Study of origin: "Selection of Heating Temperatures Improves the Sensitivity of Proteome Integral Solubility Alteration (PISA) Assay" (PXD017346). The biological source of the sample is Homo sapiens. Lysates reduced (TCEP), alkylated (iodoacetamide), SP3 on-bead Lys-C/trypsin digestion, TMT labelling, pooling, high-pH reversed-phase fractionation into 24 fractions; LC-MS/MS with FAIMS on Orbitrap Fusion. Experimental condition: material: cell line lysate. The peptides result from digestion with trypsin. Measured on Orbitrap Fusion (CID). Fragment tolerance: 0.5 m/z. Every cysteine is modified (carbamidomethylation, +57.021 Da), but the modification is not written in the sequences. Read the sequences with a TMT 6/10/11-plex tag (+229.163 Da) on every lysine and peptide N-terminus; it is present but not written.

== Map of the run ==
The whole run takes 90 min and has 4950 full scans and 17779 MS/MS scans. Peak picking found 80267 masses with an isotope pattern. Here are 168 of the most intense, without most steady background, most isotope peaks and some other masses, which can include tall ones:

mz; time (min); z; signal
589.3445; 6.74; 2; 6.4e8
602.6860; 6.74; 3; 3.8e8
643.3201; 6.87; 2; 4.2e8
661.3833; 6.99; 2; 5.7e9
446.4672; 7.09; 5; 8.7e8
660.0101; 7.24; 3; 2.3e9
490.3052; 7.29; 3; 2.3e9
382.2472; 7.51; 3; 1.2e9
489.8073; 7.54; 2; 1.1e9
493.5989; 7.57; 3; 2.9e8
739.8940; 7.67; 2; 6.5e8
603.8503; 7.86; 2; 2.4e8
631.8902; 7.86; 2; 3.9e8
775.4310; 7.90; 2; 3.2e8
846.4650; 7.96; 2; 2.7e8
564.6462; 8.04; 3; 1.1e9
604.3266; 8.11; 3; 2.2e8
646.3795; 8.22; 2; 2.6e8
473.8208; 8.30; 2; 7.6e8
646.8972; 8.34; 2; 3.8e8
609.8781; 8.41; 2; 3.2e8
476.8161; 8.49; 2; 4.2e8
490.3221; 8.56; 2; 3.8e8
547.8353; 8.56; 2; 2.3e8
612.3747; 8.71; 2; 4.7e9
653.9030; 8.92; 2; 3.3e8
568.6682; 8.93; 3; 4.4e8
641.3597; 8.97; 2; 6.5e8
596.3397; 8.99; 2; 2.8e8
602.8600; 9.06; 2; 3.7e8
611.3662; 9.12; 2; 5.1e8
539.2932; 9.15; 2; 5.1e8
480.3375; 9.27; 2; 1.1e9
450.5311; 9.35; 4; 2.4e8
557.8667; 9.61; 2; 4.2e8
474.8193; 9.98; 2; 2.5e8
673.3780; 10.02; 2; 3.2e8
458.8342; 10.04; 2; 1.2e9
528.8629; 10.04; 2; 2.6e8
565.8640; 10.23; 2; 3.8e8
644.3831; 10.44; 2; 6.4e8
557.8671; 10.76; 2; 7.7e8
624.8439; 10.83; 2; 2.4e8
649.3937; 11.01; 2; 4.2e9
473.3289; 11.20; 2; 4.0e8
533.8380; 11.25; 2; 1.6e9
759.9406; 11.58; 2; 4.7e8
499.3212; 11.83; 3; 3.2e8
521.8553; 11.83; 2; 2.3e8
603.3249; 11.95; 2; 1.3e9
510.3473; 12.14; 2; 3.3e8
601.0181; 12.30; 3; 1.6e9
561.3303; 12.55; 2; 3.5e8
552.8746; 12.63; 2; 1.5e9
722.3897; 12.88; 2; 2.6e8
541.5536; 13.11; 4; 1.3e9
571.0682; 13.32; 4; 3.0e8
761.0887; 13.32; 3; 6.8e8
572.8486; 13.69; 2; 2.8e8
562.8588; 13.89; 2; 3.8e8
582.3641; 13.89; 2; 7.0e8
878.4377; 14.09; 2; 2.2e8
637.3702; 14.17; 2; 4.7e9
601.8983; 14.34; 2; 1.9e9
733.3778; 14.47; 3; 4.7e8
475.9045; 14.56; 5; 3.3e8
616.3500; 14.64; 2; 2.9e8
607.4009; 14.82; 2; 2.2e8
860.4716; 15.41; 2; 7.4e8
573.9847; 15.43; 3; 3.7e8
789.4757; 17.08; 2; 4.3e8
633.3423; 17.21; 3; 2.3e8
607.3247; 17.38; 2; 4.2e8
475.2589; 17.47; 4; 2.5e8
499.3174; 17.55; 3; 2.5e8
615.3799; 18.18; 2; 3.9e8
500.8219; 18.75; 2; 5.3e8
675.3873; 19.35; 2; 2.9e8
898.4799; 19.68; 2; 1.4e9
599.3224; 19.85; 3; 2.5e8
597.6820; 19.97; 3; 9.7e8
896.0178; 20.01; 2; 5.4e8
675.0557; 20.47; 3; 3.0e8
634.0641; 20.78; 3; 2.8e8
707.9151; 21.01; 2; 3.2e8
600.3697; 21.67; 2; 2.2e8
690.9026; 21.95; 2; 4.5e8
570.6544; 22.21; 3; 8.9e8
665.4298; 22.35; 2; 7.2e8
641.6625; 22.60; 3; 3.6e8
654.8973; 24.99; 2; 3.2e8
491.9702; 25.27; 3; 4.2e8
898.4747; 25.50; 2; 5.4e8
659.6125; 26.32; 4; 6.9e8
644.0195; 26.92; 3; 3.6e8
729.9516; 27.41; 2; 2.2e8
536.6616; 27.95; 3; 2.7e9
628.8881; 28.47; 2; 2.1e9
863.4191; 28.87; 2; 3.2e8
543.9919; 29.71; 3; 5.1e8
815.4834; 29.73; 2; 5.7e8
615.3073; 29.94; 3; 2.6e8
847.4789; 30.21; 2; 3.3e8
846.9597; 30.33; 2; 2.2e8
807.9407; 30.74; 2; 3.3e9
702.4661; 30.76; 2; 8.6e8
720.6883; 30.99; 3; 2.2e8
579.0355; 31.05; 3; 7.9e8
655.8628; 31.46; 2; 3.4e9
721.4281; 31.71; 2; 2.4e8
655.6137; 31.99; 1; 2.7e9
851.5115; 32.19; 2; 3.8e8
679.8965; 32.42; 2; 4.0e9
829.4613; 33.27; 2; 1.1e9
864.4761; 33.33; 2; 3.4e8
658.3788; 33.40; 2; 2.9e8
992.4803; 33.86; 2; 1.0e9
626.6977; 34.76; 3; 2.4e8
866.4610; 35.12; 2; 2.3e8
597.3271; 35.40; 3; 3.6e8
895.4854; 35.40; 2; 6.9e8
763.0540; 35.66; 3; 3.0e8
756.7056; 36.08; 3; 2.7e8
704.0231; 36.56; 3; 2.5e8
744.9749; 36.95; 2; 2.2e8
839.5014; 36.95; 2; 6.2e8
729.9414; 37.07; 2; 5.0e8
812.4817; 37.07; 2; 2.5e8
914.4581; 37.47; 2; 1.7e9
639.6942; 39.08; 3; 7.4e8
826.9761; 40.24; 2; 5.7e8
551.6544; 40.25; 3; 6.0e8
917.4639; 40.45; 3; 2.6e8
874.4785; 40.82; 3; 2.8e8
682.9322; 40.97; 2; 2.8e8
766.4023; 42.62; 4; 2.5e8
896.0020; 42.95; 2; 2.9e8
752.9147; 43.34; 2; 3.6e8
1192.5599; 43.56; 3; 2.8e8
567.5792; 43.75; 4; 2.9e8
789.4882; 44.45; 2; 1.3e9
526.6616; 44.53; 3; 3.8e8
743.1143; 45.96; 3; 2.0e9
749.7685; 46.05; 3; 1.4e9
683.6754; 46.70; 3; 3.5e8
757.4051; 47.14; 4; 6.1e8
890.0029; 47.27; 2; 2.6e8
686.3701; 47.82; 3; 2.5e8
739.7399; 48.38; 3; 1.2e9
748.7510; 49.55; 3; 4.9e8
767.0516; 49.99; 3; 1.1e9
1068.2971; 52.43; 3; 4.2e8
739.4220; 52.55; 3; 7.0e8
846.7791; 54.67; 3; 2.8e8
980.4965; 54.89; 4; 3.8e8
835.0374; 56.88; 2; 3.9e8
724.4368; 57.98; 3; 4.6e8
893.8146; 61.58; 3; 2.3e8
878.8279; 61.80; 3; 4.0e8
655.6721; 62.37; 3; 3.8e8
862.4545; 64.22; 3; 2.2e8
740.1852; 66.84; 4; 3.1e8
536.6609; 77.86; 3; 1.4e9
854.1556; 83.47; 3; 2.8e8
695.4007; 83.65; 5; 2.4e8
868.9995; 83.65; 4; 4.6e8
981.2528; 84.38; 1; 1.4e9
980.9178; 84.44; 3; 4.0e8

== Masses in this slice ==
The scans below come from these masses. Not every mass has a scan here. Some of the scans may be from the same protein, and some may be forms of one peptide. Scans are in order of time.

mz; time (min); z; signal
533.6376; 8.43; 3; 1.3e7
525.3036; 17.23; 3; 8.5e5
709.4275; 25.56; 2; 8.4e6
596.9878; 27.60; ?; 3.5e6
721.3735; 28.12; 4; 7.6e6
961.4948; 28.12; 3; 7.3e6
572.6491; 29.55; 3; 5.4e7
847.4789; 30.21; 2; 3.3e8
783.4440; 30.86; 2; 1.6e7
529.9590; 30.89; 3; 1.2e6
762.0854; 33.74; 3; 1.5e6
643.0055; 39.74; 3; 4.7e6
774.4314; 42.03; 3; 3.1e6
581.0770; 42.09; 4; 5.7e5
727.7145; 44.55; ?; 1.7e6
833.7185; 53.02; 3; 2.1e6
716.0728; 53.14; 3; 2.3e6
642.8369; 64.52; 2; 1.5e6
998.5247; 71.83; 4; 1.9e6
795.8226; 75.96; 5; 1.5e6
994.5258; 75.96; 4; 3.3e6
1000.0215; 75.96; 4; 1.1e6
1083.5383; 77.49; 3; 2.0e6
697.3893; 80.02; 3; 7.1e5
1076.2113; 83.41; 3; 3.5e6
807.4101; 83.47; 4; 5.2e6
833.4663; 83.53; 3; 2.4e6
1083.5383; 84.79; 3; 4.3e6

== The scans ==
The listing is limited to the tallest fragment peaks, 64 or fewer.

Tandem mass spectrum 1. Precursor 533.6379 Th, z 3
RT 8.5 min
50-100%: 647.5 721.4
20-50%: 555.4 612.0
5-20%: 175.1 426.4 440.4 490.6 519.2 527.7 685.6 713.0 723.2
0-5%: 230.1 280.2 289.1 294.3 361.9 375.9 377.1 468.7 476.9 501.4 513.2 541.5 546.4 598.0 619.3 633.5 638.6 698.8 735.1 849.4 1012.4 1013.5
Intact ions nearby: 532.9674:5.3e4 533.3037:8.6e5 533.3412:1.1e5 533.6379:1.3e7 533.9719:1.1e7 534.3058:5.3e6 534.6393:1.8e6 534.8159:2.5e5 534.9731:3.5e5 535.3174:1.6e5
Top hit: KYETELAMR (confidence 99%)
Marked peaks: 175.1 -> y(1), 619.3 -> y(5), 849.4 -> y(7), 1012.4 -> y(8), 294.3 -> b(1) 2+, 375.9 -> b(2) 2+, 440.4 -> b(3) 2+, 555.4 -> b(5) 2+, 612.0 -> b(6) 2+, 647.5 -> b(7) 2+, 713.0 -> b(8) 2+, 289.1 -> y(2)-NH3, 490.6 -> b(4) 2+ or y(4), 527.7 -> precursor-H2O 3+, 1013.5 -> y(8) iso1

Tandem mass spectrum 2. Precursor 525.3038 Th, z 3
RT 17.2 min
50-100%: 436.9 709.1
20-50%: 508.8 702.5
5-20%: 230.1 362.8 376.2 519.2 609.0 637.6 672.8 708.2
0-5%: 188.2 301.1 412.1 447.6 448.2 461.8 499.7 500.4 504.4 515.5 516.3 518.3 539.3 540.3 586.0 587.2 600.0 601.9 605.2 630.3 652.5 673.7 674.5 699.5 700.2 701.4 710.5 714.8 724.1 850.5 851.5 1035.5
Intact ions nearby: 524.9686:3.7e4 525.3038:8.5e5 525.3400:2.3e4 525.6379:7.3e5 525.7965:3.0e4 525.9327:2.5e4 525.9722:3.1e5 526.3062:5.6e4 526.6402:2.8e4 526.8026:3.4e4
Top hit: AAGASDVVLYK and a sodium ion in place of a proton (+21.982 Da), position not fixed by the fragments (confidence 40%); none of these (confidence 60%)
Marked peaks: 376.2 -> y(1), 539.3 -> y(2), 652.5 -> y(3), 850.5 -> y(5), 637.6 -> y(10) 2+, 301.1 -> b(1), 362.8 -> b(6) 2+, 461.8 -> b(8) 2+, 1035.5 -> b(9), 518.3 -> b(9) 2+, 600.0 -> b(10) 2+, 540.3 -> y(2) iso1, 851.5 -> y(5) iso1

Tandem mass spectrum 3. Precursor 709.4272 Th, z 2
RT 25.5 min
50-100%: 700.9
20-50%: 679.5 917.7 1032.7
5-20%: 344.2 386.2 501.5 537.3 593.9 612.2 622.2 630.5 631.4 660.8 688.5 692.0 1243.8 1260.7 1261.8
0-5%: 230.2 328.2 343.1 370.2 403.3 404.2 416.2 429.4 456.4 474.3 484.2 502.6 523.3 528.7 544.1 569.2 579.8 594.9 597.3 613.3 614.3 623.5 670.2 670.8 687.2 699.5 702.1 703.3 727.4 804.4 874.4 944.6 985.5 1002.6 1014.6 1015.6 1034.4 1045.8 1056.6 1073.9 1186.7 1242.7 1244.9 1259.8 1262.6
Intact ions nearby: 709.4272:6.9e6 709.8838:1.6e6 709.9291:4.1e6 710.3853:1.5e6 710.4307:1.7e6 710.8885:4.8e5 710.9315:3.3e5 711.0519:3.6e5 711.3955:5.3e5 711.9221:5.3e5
Top hit: RDLLFQALGR (confidence 99%)
Marked peaks: 416.2 -> y(4), 804.4 -> y(7), 917.7 -> y(8), 1032.7 -> y(9), 386.2 -> b(1), 501.5 -> b(2), 614.3 -> b(3), 727.4 -> b(4), 1002.6 -> b(6), 537.3 -> b(7) 2+, 1186.7 -> b(8), 1243.8 -> b(9), 328.2 -> y(3)-NH3, 1014.6 -> y(9)-H2O, 1015.6 -> y(9)-NH3, 484.2 -> b(2)-NH3, 700.9 -> precursor-H2O 2+, 502.6 -> b(2) iso1, 1244.9 -> b(9) iso1

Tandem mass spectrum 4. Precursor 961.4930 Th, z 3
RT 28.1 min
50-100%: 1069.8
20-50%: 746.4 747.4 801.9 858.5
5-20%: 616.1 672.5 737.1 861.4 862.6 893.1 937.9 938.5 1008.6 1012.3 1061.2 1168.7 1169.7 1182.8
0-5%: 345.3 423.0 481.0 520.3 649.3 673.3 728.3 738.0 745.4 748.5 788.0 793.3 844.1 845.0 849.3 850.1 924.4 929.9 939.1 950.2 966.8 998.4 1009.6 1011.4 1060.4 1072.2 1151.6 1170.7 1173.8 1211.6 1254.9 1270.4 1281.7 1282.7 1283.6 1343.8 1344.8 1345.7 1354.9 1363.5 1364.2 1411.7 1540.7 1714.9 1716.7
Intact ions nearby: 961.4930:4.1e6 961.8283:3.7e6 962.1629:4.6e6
Top hit: DKEEVNGIEEICFDPEGSK (confidence 99%)
Marked peaks: 520.3 -> y(3), 649.3 -> y(4), 746.4 -> y(5), 861.4 -> y(6), 1008.6 -> y(7), 1168.7 -> y(8), 616.1 -> b(7) 2+, 1343.8 -> b(8), 672.5 -> b(8) 2+, 737.1 -> b(9) 2+, 801.9 -> b(10) 2+, 1714.9 -> b(11), 937.9 -> b(12) 2+, 1011.4 -> b(13) 2+, 747.4 -> y(5) iso1, 862.6 -> y(6) iso1, 1344.8 -> b(8) iso1

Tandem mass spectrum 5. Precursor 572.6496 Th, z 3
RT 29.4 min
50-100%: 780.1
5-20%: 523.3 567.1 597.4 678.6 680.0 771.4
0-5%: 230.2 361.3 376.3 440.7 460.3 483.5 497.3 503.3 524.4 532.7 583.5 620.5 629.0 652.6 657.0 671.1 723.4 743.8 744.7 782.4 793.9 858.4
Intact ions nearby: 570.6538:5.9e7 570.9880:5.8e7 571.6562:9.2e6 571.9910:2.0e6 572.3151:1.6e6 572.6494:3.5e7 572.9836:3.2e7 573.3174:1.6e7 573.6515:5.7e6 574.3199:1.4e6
Top hit: unidentified

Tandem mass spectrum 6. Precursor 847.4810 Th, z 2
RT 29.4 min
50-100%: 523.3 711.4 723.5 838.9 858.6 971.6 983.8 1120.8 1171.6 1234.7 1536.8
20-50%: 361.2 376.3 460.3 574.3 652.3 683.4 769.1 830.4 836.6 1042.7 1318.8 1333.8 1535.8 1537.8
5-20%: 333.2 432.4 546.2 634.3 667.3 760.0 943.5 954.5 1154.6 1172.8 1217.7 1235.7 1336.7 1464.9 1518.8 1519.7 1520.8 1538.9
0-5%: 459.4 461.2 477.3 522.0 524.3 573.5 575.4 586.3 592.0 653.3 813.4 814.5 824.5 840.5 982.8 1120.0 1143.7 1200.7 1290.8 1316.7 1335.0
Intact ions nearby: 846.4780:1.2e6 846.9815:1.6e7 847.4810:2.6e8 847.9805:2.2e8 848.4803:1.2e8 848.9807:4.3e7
Top hit: MVNHFIAEFK (confidence 99%)
Marked peaks: 376.3 -> y(1), 523.3 -> y(2), 652.3 -> y(3), 723.5 -> y(4), 836.6 -> y(5), 983.8 -> y(6), 1120.8 -> y(7), 1234.7 -> y(8), 1333.8 -> y(9), 667.3 -> y(9) 2+, 361.2 -> b(1), 460.3 -> b(2), 574.3 -> b(3), 711.4 -> b(4), 858.6 -> b(5), 971.6 -> b(6), 1042.7 -> b(7), 1171.6 -> b(8), 1318.8 -> b(9), 634.3 -> y(3)-H2O, 1217.7 -> y(8)-NH3, 1316.7 -> y(9)-NH3, 840.5 -> b(5)-H2O, 954.5 -> b(6)-NH3, 1154.6 -> b(8)-NH3, 333.2 -> a(1), 432.4 -> a(2), 546.2 -> a(3), 683.4 -> a(4), 830.4 -> a(5), 1143.7 -> a(8), 1290.8 -> a(9), 838.9 -> precursor-H2O 2+, 461.2 -> b(2) iso1, 524.3 -> y(2) iso1, 575.4 -> b(3) iso1, 653.3 -> y(3) iso1, 1235.7 -> y(8) iso1, 1335.0 -> y(9) iso1

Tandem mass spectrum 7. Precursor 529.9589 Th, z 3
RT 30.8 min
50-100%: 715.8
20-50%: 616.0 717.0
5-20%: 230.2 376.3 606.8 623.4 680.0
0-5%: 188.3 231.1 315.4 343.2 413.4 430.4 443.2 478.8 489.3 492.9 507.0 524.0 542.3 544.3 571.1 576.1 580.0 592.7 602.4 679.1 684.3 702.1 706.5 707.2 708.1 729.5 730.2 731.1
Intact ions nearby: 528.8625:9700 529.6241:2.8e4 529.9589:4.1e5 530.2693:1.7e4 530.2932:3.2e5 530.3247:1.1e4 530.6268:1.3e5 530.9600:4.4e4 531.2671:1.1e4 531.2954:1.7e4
Top hit: LSAMMGAVAEK + a sodium ion in place of a proton (+21.982 Da) (site open) (confidence 40%); none of these (confidence 60%)
Marked peaks: 376.3 -> y(1), 580.0 -> y(9) 2+, 623.4 -> y(10) 2+, 343.2 -> b(1), 606.8 -> b(10) 2+, 524.0 -> precursor-H2O 3+

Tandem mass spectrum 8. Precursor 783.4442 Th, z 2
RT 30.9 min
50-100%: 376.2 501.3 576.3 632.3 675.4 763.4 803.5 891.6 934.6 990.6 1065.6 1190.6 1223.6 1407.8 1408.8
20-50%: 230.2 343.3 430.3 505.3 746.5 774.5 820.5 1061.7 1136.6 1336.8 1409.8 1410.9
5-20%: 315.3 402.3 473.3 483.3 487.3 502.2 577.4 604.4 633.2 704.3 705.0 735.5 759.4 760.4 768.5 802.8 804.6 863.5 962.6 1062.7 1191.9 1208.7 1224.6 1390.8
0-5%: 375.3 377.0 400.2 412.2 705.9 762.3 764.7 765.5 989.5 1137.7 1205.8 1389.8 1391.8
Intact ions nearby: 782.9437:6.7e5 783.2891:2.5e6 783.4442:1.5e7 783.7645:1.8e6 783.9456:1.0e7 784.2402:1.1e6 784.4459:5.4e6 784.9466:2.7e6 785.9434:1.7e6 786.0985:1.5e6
Top hit: LSAMMGAVAEK (confidence 99%)
Marked peaks: 376.2 -> y(1), 505.3 -> y(2), 576.3 -> y(3), 675.4 -> y(4), 746.5 -> y(5), 803.5 -> y(6), 934.6 -> y(7), 1065.6 -> y(8), 1136.6 -> y(9), 1223.6 -> y(10), 343.3 -> b(1), 430.3 -> b(2), 501.3 -> b(3), 632.3 -> b(4), 763.4 -> b(5), 820.5 -> b(6), 891.6 -> b(7), 990.6 -> b(8), 1061.7 -> b(9), 1190.6 -> b(10), 487.3 -> y(2)-H2O, 412.2 -> b(2)-H2O, 483.3 -> b(3)-H2O, 315.3 -> a(1), 473.3 -> a(3), 604.4 -> a(4), 735.5 -> a(5), 863.5 -> a(7), 962.6 -> a(8), 774.5 -> precursor-H2O 2+, 502.2 -> b(3) iso1, 577.4 -> y(3) iso1, 633.2 -> b(4) iso1, 804.6 -> y(6) iso1, 1062.7 -> b(9) iso1, 1137.7 -> y(9) iso1, 1224.6 -> y(10) iso1

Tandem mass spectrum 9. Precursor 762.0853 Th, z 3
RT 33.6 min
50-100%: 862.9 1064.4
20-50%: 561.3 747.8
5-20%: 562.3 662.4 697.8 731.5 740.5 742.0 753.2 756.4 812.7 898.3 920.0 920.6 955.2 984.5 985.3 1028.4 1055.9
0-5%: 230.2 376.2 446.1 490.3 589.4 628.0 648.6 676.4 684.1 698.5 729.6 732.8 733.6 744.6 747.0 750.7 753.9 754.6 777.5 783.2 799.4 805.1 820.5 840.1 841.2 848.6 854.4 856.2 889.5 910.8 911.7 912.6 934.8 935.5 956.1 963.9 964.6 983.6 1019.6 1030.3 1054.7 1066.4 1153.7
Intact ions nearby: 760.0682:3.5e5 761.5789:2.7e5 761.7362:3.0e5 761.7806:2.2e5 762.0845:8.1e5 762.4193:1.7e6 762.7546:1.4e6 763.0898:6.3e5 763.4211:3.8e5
Top hit: no reliable match

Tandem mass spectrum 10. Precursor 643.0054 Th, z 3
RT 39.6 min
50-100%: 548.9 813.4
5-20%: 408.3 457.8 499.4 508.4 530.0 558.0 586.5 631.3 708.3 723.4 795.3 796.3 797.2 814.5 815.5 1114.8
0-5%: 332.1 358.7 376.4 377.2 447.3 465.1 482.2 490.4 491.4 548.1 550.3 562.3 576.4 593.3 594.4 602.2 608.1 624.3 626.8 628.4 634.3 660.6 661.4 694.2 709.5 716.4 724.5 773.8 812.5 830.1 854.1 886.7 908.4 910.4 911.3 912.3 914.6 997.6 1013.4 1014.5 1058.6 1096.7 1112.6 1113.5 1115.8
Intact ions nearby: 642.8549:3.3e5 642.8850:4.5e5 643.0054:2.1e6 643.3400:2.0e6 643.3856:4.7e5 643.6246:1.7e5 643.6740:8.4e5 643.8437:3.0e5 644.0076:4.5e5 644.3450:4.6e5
Top hit: TVTNAVVTVPAYFNDS (confidence 90%)
Marked peaks: 813.4 -> y(7), 912.3 -> y(8), 1013.4 -> y(9), 457.8 -> b(7) 2+, 508.4 -> b(8) 2+, 1114.8 -> b(9), 558.0 -> b(9) 2+, 723.4 -> b(12) 2+, 797.2 -> b(13) 2+, 854.1 -> b(14) 2+, 465.1 -> y(4)-NH3, 795.3 -> y(7)-H2O, 499.4 -> b(8)-H2O 2+, 548.9 -> b(9)-H2O 2+, 814.5 -> y(7) iso1, 1014.5 -> y(9) iso1, 1115.8 -> b(9) iso1

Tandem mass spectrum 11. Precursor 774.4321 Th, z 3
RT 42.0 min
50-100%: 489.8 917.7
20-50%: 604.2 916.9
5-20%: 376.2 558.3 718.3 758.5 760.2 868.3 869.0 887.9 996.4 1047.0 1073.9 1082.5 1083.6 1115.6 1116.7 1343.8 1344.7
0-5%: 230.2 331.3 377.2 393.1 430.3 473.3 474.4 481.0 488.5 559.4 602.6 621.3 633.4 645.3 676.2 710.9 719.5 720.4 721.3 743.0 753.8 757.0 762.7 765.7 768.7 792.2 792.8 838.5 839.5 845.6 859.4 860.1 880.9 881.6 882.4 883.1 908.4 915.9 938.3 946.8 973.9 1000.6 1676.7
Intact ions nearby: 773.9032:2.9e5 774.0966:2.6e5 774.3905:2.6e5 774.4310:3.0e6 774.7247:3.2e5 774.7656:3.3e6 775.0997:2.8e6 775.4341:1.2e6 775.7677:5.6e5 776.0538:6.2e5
Top hit: TVQSLEIDLDSMRN[Deamidated]LK (confidence 98%)
Marked peaks: 376.2 -> y(1), 489.8 -> y(6) 2+, 718.3 -> y(10) 2+, 946.8 -> y(14) 2+, 996.4 -> y(15) 2+, 331.3 -> b(1), 430.3 -> b(2), 645.3 -> b(4), 758.5 -> b(5), 1000.6 -> b(7), 1115.6 -> b(8), 1343.8 -> b(10), 916.9 -> b(14) 2+, 973.9 -> b(15) 2+, 604.2 -> y(3) or y(8) 2+, 768.7 -> precursor-H2O 3+, 377.2 -> y(1) iso1, 1116.7 -> b(8) iso1, 1344.7 -> b(10) iso1

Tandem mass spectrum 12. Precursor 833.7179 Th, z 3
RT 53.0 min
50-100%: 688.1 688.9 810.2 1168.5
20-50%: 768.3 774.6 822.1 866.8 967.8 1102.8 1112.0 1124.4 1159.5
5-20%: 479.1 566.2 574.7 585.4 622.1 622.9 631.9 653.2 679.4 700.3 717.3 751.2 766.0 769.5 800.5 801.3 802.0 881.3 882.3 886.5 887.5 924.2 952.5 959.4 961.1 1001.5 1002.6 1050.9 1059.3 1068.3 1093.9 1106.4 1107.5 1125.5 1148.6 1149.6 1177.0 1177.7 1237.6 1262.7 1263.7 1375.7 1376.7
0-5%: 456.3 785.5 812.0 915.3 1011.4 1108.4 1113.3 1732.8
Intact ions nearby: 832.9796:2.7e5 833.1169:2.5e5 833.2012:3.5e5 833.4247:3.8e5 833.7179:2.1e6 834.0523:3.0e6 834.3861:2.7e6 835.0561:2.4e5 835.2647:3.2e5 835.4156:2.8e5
Top hit: LLEDGEDFNLGDALDSSNSMQ (confidence 99%)
Marked peaks: 479.1 -> y(4), 566.2 -> y(5), 653.2 -> y(6), 768.3 -> y(7), 881.3 -> y(8), 952.5 -> y(9), 1124.4 -> y(11), 1237.6 -> y(12), 456.3 -> b(2), 585.4 -> b(3), 700.3 -> b(4), 886.5 -> b(6), 1001.5 -> b(7), 1148.6 -> b(8), 1262.7 -> b(9), 631.9 -> b(9) 2+, 1375.7 -> b(10), 688.1 -> b(10) 2+, 717.3 -> b(11) 2+, 774.6 -> b(12) 2+, 810.2 -> b(13) 2+, 866.8 -> b(14) 2+, 924.2 -> b(15) 2+, 967.8 -> b(16) 2+, 1068.3 -> b(18) 2+, 1112.0 -> b(19) 2+, 1177.0 -> b(20) 2+, 751.2 -> y(7)-NH3, 1106.4 -> y(11)-H2O, 1107.5 -> y(11)-NH3, 679.4 -> b(10)-H2O 2+, 1168.5 -> b(20)-H2O 2+, 769.5 -> y(7) iso1, 882.3 -> y(8) iso1, 887.5 -> b(6) iso1, 1108.4 -> y(11)-NH3 iso1, 1125.5 -> y(11) iso1, 1149.6 -> b(8) iso1, 1263.7 -> b(9) iso1, 1376.7 -> b(10) iso1

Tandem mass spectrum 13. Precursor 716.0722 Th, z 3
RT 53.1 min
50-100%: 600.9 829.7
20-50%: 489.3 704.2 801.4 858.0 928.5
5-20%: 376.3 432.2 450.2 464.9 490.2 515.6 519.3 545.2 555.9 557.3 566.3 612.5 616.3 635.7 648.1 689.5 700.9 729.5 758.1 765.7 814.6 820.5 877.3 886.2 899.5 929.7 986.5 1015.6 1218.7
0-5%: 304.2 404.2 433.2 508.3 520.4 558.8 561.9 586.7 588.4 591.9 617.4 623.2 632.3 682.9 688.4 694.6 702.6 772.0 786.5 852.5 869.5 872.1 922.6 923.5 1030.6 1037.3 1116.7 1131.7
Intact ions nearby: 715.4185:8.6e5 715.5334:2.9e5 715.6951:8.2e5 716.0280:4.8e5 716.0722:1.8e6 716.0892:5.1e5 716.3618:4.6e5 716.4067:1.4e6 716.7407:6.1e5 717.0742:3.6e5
Top hit: APSMLGLMTSPENVLK (confidence 99%)
Marked peaks: 376.3 -> y(1), 489.3 -> y(2), 588.4 -> y(3), 702.6 -> y(4), 928.5 -> y(6), 464.9 -> y(6) 2+, 1015.6 -> y(7), 1116.7 -> y(8), 558.8 -> y(8) 2+, 765.7 -> y(12) 2+, 923.5 -> y(15) 2+, 616.3 -> b(4), 729.5 -> b(5), 786.5 -> b(6), 899.5 -> b(7), 450.2 -> b(7) 2+, 1030.6 -> b(8), 1131.7 -> b(9), 566.3 -> b(9) 2+, 1218.7 -> b(10), 829.7 -> b(14) 2+, 886.2 -> b(15) 2+, 814.6 -> y(5)-NH3, 557.3 -> b(9)-H2O 2+, 600.9 -> b(10)-H2O 2+, 490.2 -> y(2) iso1, 929.7 -> y(6) iso1

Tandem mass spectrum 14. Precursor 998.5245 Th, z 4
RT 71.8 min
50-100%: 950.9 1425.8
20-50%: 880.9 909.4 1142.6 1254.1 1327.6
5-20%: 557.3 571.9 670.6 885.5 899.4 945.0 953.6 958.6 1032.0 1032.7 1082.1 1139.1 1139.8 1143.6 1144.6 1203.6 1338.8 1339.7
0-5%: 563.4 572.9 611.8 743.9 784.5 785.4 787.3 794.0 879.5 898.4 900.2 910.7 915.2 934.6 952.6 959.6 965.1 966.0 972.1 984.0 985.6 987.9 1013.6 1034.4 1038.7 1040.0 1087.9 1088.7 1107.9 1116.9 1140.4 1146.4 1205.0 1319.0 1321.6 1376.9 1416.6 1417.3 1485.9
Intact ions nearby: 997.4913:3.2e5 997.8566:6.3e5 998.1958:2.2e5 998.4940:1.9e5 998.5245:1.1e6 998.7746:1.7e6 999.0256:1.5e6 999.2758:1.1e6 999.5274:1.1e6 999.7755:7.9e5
Top hit: VLDINDNEPVFTQDVFVGSVEELSAAHTLVM[Oxidation]K (confidence 98%)
Marked peaks: 880.9 -> y(14) 2+, 909.4 -> y(15) 2+, 958.6 -> y(16) 2+, 1032.0 -> y(17) 2+, 1203.6 -> y(20) 2+, 1254.1 -> y(21) 2+, 1327.6 -> y(22) 2+, 885.5 -> y(22) 3+, 1376.9 -> y(23) 2+, 950.9 -> y(24) 3+, 557.3 -> b(3), 670.6 -> b(4), 784.5 -> b(5), 899.4 -> b(6), 1013.6 -> b(7), 1142.6 -> b(8), 571.9 -> b(8) 2+, 1485.9 -> b(11), 1038.7 -> b(16) 2+, 1338.8 -> b(10) or b(22) 2+, 900.2 -> b(6) iso1, 1143.6 -> b(8) iso1

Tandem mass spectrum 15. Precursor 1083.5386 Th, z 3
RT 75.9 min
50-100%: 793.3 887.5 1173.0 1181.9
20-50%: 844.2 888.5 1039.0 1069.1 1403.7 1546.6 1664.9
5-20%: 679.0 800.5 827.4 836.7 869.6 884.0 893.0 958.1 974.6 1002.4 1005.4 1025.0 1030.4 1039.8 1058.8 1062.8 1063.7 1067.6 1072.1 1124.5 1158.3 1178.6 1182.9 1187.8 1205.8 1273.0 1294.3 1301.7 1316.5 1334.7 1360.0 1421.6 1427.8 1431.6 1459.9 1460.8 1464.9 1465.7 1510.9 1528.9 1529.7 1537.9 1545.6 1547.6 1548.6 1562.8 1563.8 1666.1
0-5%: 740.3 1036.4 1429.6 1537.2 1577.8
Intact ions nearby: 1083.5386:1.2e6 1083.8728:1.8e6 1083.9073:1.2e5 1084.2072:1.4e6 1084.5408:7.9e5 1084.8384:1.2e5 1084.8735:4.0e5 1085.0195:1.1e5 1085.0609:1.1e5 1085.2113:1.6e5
Top hit: none found

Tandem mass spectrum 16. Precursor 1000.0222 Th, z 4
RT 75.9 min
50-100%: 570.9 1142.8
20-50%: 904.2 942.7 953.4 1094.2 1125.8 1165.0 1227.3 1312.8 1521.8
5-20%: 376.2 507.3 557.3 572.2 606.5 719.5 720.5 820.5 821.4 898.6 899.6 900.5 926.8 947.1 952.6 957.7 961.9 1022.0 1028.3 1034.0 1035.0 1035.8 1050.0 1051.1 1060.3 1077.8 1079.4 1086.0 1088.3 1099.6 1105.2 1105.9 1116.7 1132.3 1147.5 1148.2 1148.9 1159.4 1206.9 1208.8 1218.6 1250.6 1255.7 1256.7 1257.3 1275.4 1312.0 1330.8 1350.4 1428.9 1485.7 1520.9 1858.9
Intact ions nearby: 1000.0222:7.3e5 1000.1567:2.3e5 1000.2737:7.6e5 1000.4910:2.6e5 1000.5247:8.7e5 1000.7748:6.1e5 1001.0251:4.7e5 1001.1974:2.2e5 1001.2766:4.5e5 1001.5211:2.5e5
Top hit: VLDINDNEPVFTQDVFVGSVEELSAAHTLVMK + a sodium ion in place of a proton (+21.982 Da) (site open) (confidence 40%); none of these (confidence 60%)
Marked peaks: 376.2 -> y(1), 606.5 -> y(3), 719.5 -> y(4), 820.5 -> y(5), 957.7 -> y(6), 1099.6 -> y(8), 1428.9 -> y(11), 961.9 -> y(16) 2+, 557.3 -> b(3), 1088.3 -> b(17) 2+, 1116.7 -> b(18) 2+, 1520.9 -> b(26) 2+, 507.3 -> y(2) or b(7) 2+, 952.6 -> y(16)-H2O 2+ or y(24) 3+, 821.4 -> y(5) iso1

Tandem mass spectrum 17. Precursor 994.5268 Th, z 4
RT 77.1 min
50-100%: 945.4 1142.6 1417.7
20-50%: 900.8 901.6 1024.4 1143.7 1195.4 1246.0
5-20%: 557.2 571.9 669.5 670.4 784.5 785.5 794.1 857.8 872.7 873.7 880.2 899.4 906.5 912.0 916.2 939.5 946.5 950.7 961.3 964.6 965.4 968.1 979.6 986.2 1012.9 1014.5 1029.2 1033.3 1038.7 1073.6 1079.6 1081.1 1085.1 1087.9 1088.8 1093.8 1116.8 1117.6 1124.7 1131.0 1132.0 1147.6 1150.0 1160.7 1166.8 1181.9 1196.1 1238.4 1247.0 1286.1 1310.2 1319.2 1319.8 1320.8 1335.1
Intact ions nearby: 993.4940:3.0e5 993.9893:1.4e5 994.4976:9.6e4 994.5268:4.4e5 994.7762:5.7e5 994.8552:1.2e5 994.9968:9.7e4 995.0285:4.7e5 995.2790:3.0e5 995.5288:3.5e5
Compared with scan 14, this peptide measures about 15.99 Da lighter. The peaks in common include that scan's b(3), b(4), b(5), b(6), b(8), b(8) 2+ and b(16) 2+. Shifted by that mass, divided by the ion's charge: that scan's y(14) 2+ to 872.7, y(16) 2+ to 950.7, y(17) 2+ to 1024.4, y(20) 2+ to 1195.4, y(21) 2+ to 1246.0.
Top hit: VLDINDNEPVFTQDVFVGSVEELSAAHTLVMK (confidence 90%)
Marked peaks: 872.7 -> y(14) 2+, 950.7 -> y(16) 2+, 1024.4 -> y(17) 2+, 1073.6 -> y(18) 2+, 1131.0 -> y(19) 2+, 1195.4 -> y(20) 2+, 1246.0 -> y(21) 2+, 1319.2 -> y(22) 2+, 1417.7 -> y(24) 2+, 945.4 -> y(24) 3+, 557.2 -> b(3), 670.4 -> b(4), 784.5 -> b(5), 899.4 -> b(6), 1142.6 -> b(8), 571.9 -> b(8) 2+, 1038.7 -> b(16) 2+, 1087.9 -> b(17) 2+, 1116.8 -> b(18) 2+, 1143.7 -> b(8) iso1

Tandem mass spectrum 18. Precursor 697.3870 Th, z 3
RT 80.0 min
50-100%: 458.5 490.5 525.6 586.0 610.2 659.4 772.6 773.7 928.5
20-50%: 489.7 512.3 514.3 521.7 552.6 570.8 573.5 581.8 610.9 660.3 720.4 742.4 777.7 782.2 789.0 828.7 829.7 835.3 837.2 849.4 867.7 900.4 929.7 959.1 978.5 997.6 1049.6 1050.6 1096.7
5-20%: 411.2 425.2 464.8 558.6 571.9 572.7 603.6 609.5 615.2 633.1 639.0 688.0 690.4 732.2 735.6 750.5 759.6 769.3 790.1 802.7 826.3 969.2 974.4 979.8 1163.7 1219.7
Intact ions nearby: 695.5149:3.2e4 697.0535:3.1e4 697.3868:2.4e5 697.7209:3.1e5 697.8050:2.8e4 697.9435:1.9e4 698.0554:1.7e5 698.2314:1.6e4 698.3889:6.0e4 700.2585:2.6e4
Top hit: LTEFEEAIGVIFTHVR (confidence 99%)
Marked peaks: 411.2 -> y(3), 512.3 -> y(4), 659.4 -> y(5), 772.6 -> y(6), 928.5 -> y(8), 464.8 -> y(8) 2+, 759.6 -> y(13) 2+, 573.5 -> b(3), 720.4 -> b(4), 849.4 -> b(5), 978.5 -> b(6), 1049.6 -> b(7), 581.8 -> b(8) 2+, 1219.7 -> b(9), 610.2 -> b(9) 2+, 660.3 -> y(5) iso1, 929.7 -> y(8) iso1, 1050.6 -> b(7) iso1

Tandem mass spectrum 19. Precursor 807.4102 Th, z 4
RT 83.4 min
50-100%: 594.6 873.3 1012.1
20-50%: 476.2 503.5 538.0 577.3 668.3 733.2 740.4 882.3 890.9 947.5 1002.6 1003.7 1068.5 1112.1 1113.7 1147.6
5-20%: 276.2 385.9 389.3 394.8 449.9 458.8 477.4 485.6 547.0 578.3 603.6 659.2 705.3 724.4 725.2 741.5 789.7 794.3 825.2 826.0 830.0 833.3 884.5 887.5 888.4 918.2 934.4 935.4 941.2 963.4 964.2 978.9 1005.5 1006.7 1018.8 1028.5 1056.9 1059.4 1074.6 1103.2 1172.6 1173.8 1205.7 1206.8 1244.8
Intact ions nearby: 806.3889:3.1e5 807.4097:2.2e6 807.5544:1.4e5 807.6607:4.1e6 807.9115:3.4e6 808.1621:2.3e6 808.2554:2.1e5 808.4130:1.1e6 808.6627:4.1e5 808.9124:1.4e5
Top hit: TLSSSTQASIEIDSLYEGIDFYTSITR (confidence 99%)
Marked peaks: 276.2 -> y(2), 389.3 -> y(3), 476.2 -> y(4), 577.3 -> y(5), 740.4 -> y(6), 887.5 -> y(7), 1002.6 -> y(8), 1172.6 -> y(10), 789.7 -> y(13) 2+, 890.9 -> y(15) 2+, 947.5 -> y(16) 2+, 1068.5 -> y(18) 2+, 934.4 -> b(7), 1005.5 -> b(8), 1205.7 -> b(10), 1074.6 -> b(9)-H2O, 503.5 -> b(8) 2+ or a(3), 477.4 -> y(4) iso1, 578.3 -> y(5) iso1, 741.5 -> y(6) iso1, 888.4 -> y(7) iso1, 1003.7 -> y(8) iso1, 1173.8 -> y(10) iso1, 1206.8 -> b(10) iso1

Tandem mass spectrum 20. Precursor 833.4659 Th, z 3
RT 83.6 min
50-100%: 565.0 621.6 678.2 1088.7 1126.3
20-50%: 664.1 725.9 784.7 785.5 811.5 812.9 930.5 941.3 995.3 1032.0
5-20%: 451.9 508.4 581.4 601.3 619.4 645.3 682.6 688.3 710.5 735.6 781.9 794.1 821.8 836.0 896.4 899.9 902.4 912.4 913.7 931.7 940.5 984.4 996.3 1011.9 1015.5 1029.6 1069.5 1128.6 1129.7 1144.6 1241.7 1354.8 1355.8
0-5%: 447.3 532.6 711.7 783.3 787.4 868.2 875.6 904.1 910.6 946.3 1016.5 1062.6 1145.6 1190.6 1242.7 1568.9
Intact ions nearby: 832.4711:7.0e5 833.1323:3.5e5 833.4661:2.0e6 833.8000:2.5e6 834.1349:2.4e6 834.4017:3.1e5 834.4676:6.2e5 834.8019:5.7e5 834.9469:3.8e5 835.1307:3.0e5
Top hit: SENVQDLLLLDVTPLSLGIET (confidence 99%)
Marked peaks: 619.4 -> y(6), 930.5 -> y(9), 1029.6 -> y(10), 1144.6 -> y(11), 787.4 -> b(5), 902.4 -> b(6), 1015.5 -> b(7), 508.4 -> b(7) 2+, 1128.6 -> b(8), 565.0 -> b(8) 2+, 1241.7 -> b(9), 621.6 -> b(9) 2+, 1354.8 -> b(10), 678.2 -> b(10) 2+, 735.6 -> b(11) 2+, 1568.9 -> b(12), 784.7 -> b(12) 2+, 940.5 -> b(15) 2+, 1069.5 -> b(18) 2+, 601.3 -> y(6)-H2O, 811.5 -> y(8)-H2O, 912.4 -> y(9)-H2O, 931.7 -> y(9) iso1, 1016.5 -> b(7) iso1, 1129.7 -> b(8) iso1, 1145.6 -> y(11) iso1, 1242.7 -> b(9) iso1, 1355.8 -> b(10) iso1

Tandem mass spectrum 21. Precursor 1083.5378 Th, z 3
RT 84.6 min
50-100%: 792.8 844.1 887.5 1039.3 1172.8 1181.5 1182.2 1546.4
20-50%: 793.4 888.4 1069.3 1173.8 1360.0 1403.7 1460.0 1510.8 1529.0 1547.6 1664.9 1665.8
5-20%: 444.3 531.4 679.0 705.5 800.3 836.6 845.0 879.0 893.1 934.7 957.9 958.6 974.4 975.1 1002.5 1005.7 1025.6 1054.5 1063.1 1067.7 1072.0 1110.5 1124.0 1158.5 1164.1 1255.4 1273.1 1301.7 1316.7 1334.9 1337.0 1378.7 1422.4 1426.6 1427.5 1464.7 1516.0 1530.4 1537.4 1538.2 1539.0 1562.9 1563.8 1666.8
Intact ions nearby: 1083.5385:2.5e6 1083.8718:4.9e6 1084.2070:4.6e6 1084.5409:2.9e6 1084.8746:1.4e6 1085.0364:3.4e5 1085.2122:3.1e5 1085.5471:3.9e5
Top hit: not identified

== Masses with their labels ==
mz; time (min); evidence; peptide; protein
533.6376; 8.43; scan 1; KYETELAMR; KRT18 (or a close relative)
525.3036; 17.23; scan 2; AAGASDVVLYK and a sodium ion in place of a proton (+21.982 Da), position not fixed by the fragments (only a guess); FARSB, if the peptide is right
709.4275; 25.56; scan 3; RDLLFQALGR; FARSB
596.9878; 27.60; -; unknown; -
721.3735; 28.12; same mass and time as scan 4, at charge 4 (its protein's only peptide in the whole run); DKEEVNGIEEICFDPEGSK; ATF7IP (rests on one peptide)
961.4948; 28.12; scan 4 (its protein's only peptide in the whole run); DKEEVNGIEEICFDPEGSK; ATF7IP (rests on one peptide)
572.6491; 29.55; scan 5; unknown; -
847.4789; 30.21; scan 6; MVNHFIAEFK; HSPA8
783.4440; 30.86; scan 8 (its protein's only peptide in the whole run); LSAMMGAVAEK; METTL3 (rests on one peptide)
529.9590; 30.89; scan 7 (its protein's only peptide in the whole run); LSAMMGAVAEK, carrying a sodium ion in place of a proton (+21.982 Da) at an undetermined site (only a guess); METTL3, if the peptide is right (rests on one peptide)
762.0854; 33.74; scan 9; unknown; -
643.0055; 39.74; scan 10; TVTNAVVTVPAYFNDS; HSPA8
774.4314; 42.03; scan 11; TVQSLEIDLDSMRN[Deamidated]LK; KRT18 (or a close relative)
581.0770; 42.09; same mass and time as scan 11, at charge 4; TVQSLEIDLDSMRN[Deamidated]LK; KRT18 (or a close relative)
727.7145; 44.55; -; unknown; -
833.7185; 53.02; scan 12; LLEDGEDFNLGDALDSSNSMQ; KRT18 (or a close relative)
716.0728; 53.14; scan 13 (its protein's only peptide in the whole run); APSMLGLMTSPENVLK; OSMR (rests on one peptide)
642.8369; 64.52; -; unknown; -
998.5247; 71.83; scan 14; VLDINDNEPVFTQDVFVGSVEELSAAHTLVM[Oxidation]K; DSG2
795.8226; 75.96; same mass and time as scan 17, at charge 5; VLDINDNEPVFTQDVFVGSVEELSAAHTLVMK; DSG2
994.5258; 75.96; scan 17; VLDINDNEPVFTQDVFVGSVEELSAAHTLVMK; DSG2
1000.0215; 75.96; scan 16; VLDINDNEPVFTQDVFVGSVEELSAAHTLVMK and a sodium ion in place of a proton (+21.982 Da), position not fixed by the fragments (only a guess); DSG2, if the peptide is right
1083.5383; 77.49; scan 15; unknown; -
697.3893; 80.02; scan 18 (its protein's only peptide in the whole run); LTEFEEAIGVIFTHVR; DROSHA (rests on one peptide)
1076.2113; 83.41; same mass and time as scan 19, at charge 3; TLSSSTQASIEIDSLYEGIDFYTSITR; HSPA8
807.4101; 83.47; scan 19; TLSSSTQASIEIDSLYEGIDFYTSITR; HSPA8
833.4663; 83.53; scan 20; SENVQDLLLLDVTPLSLGIET; HSPA8 (or a close relative)
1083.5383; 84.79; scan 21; unknown; -

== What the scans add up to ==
- Scans 1, 11 and 12: 3 peptides of Keratin, type I cytoskeletal 18 (KRT18, P05783). These scans cover residues 167-175, 302-317 and 383-403 of its 430 residues.
- Scans 6, 10, 19 and 20: 4 peptides of Heat shock cognate 71 kDa protein (HSPA8, P11142). These scans cover residues 138-153, 237-246, 273-299 and 385-405 of its 646 residues. 1 of the peptides could also come from a close relative.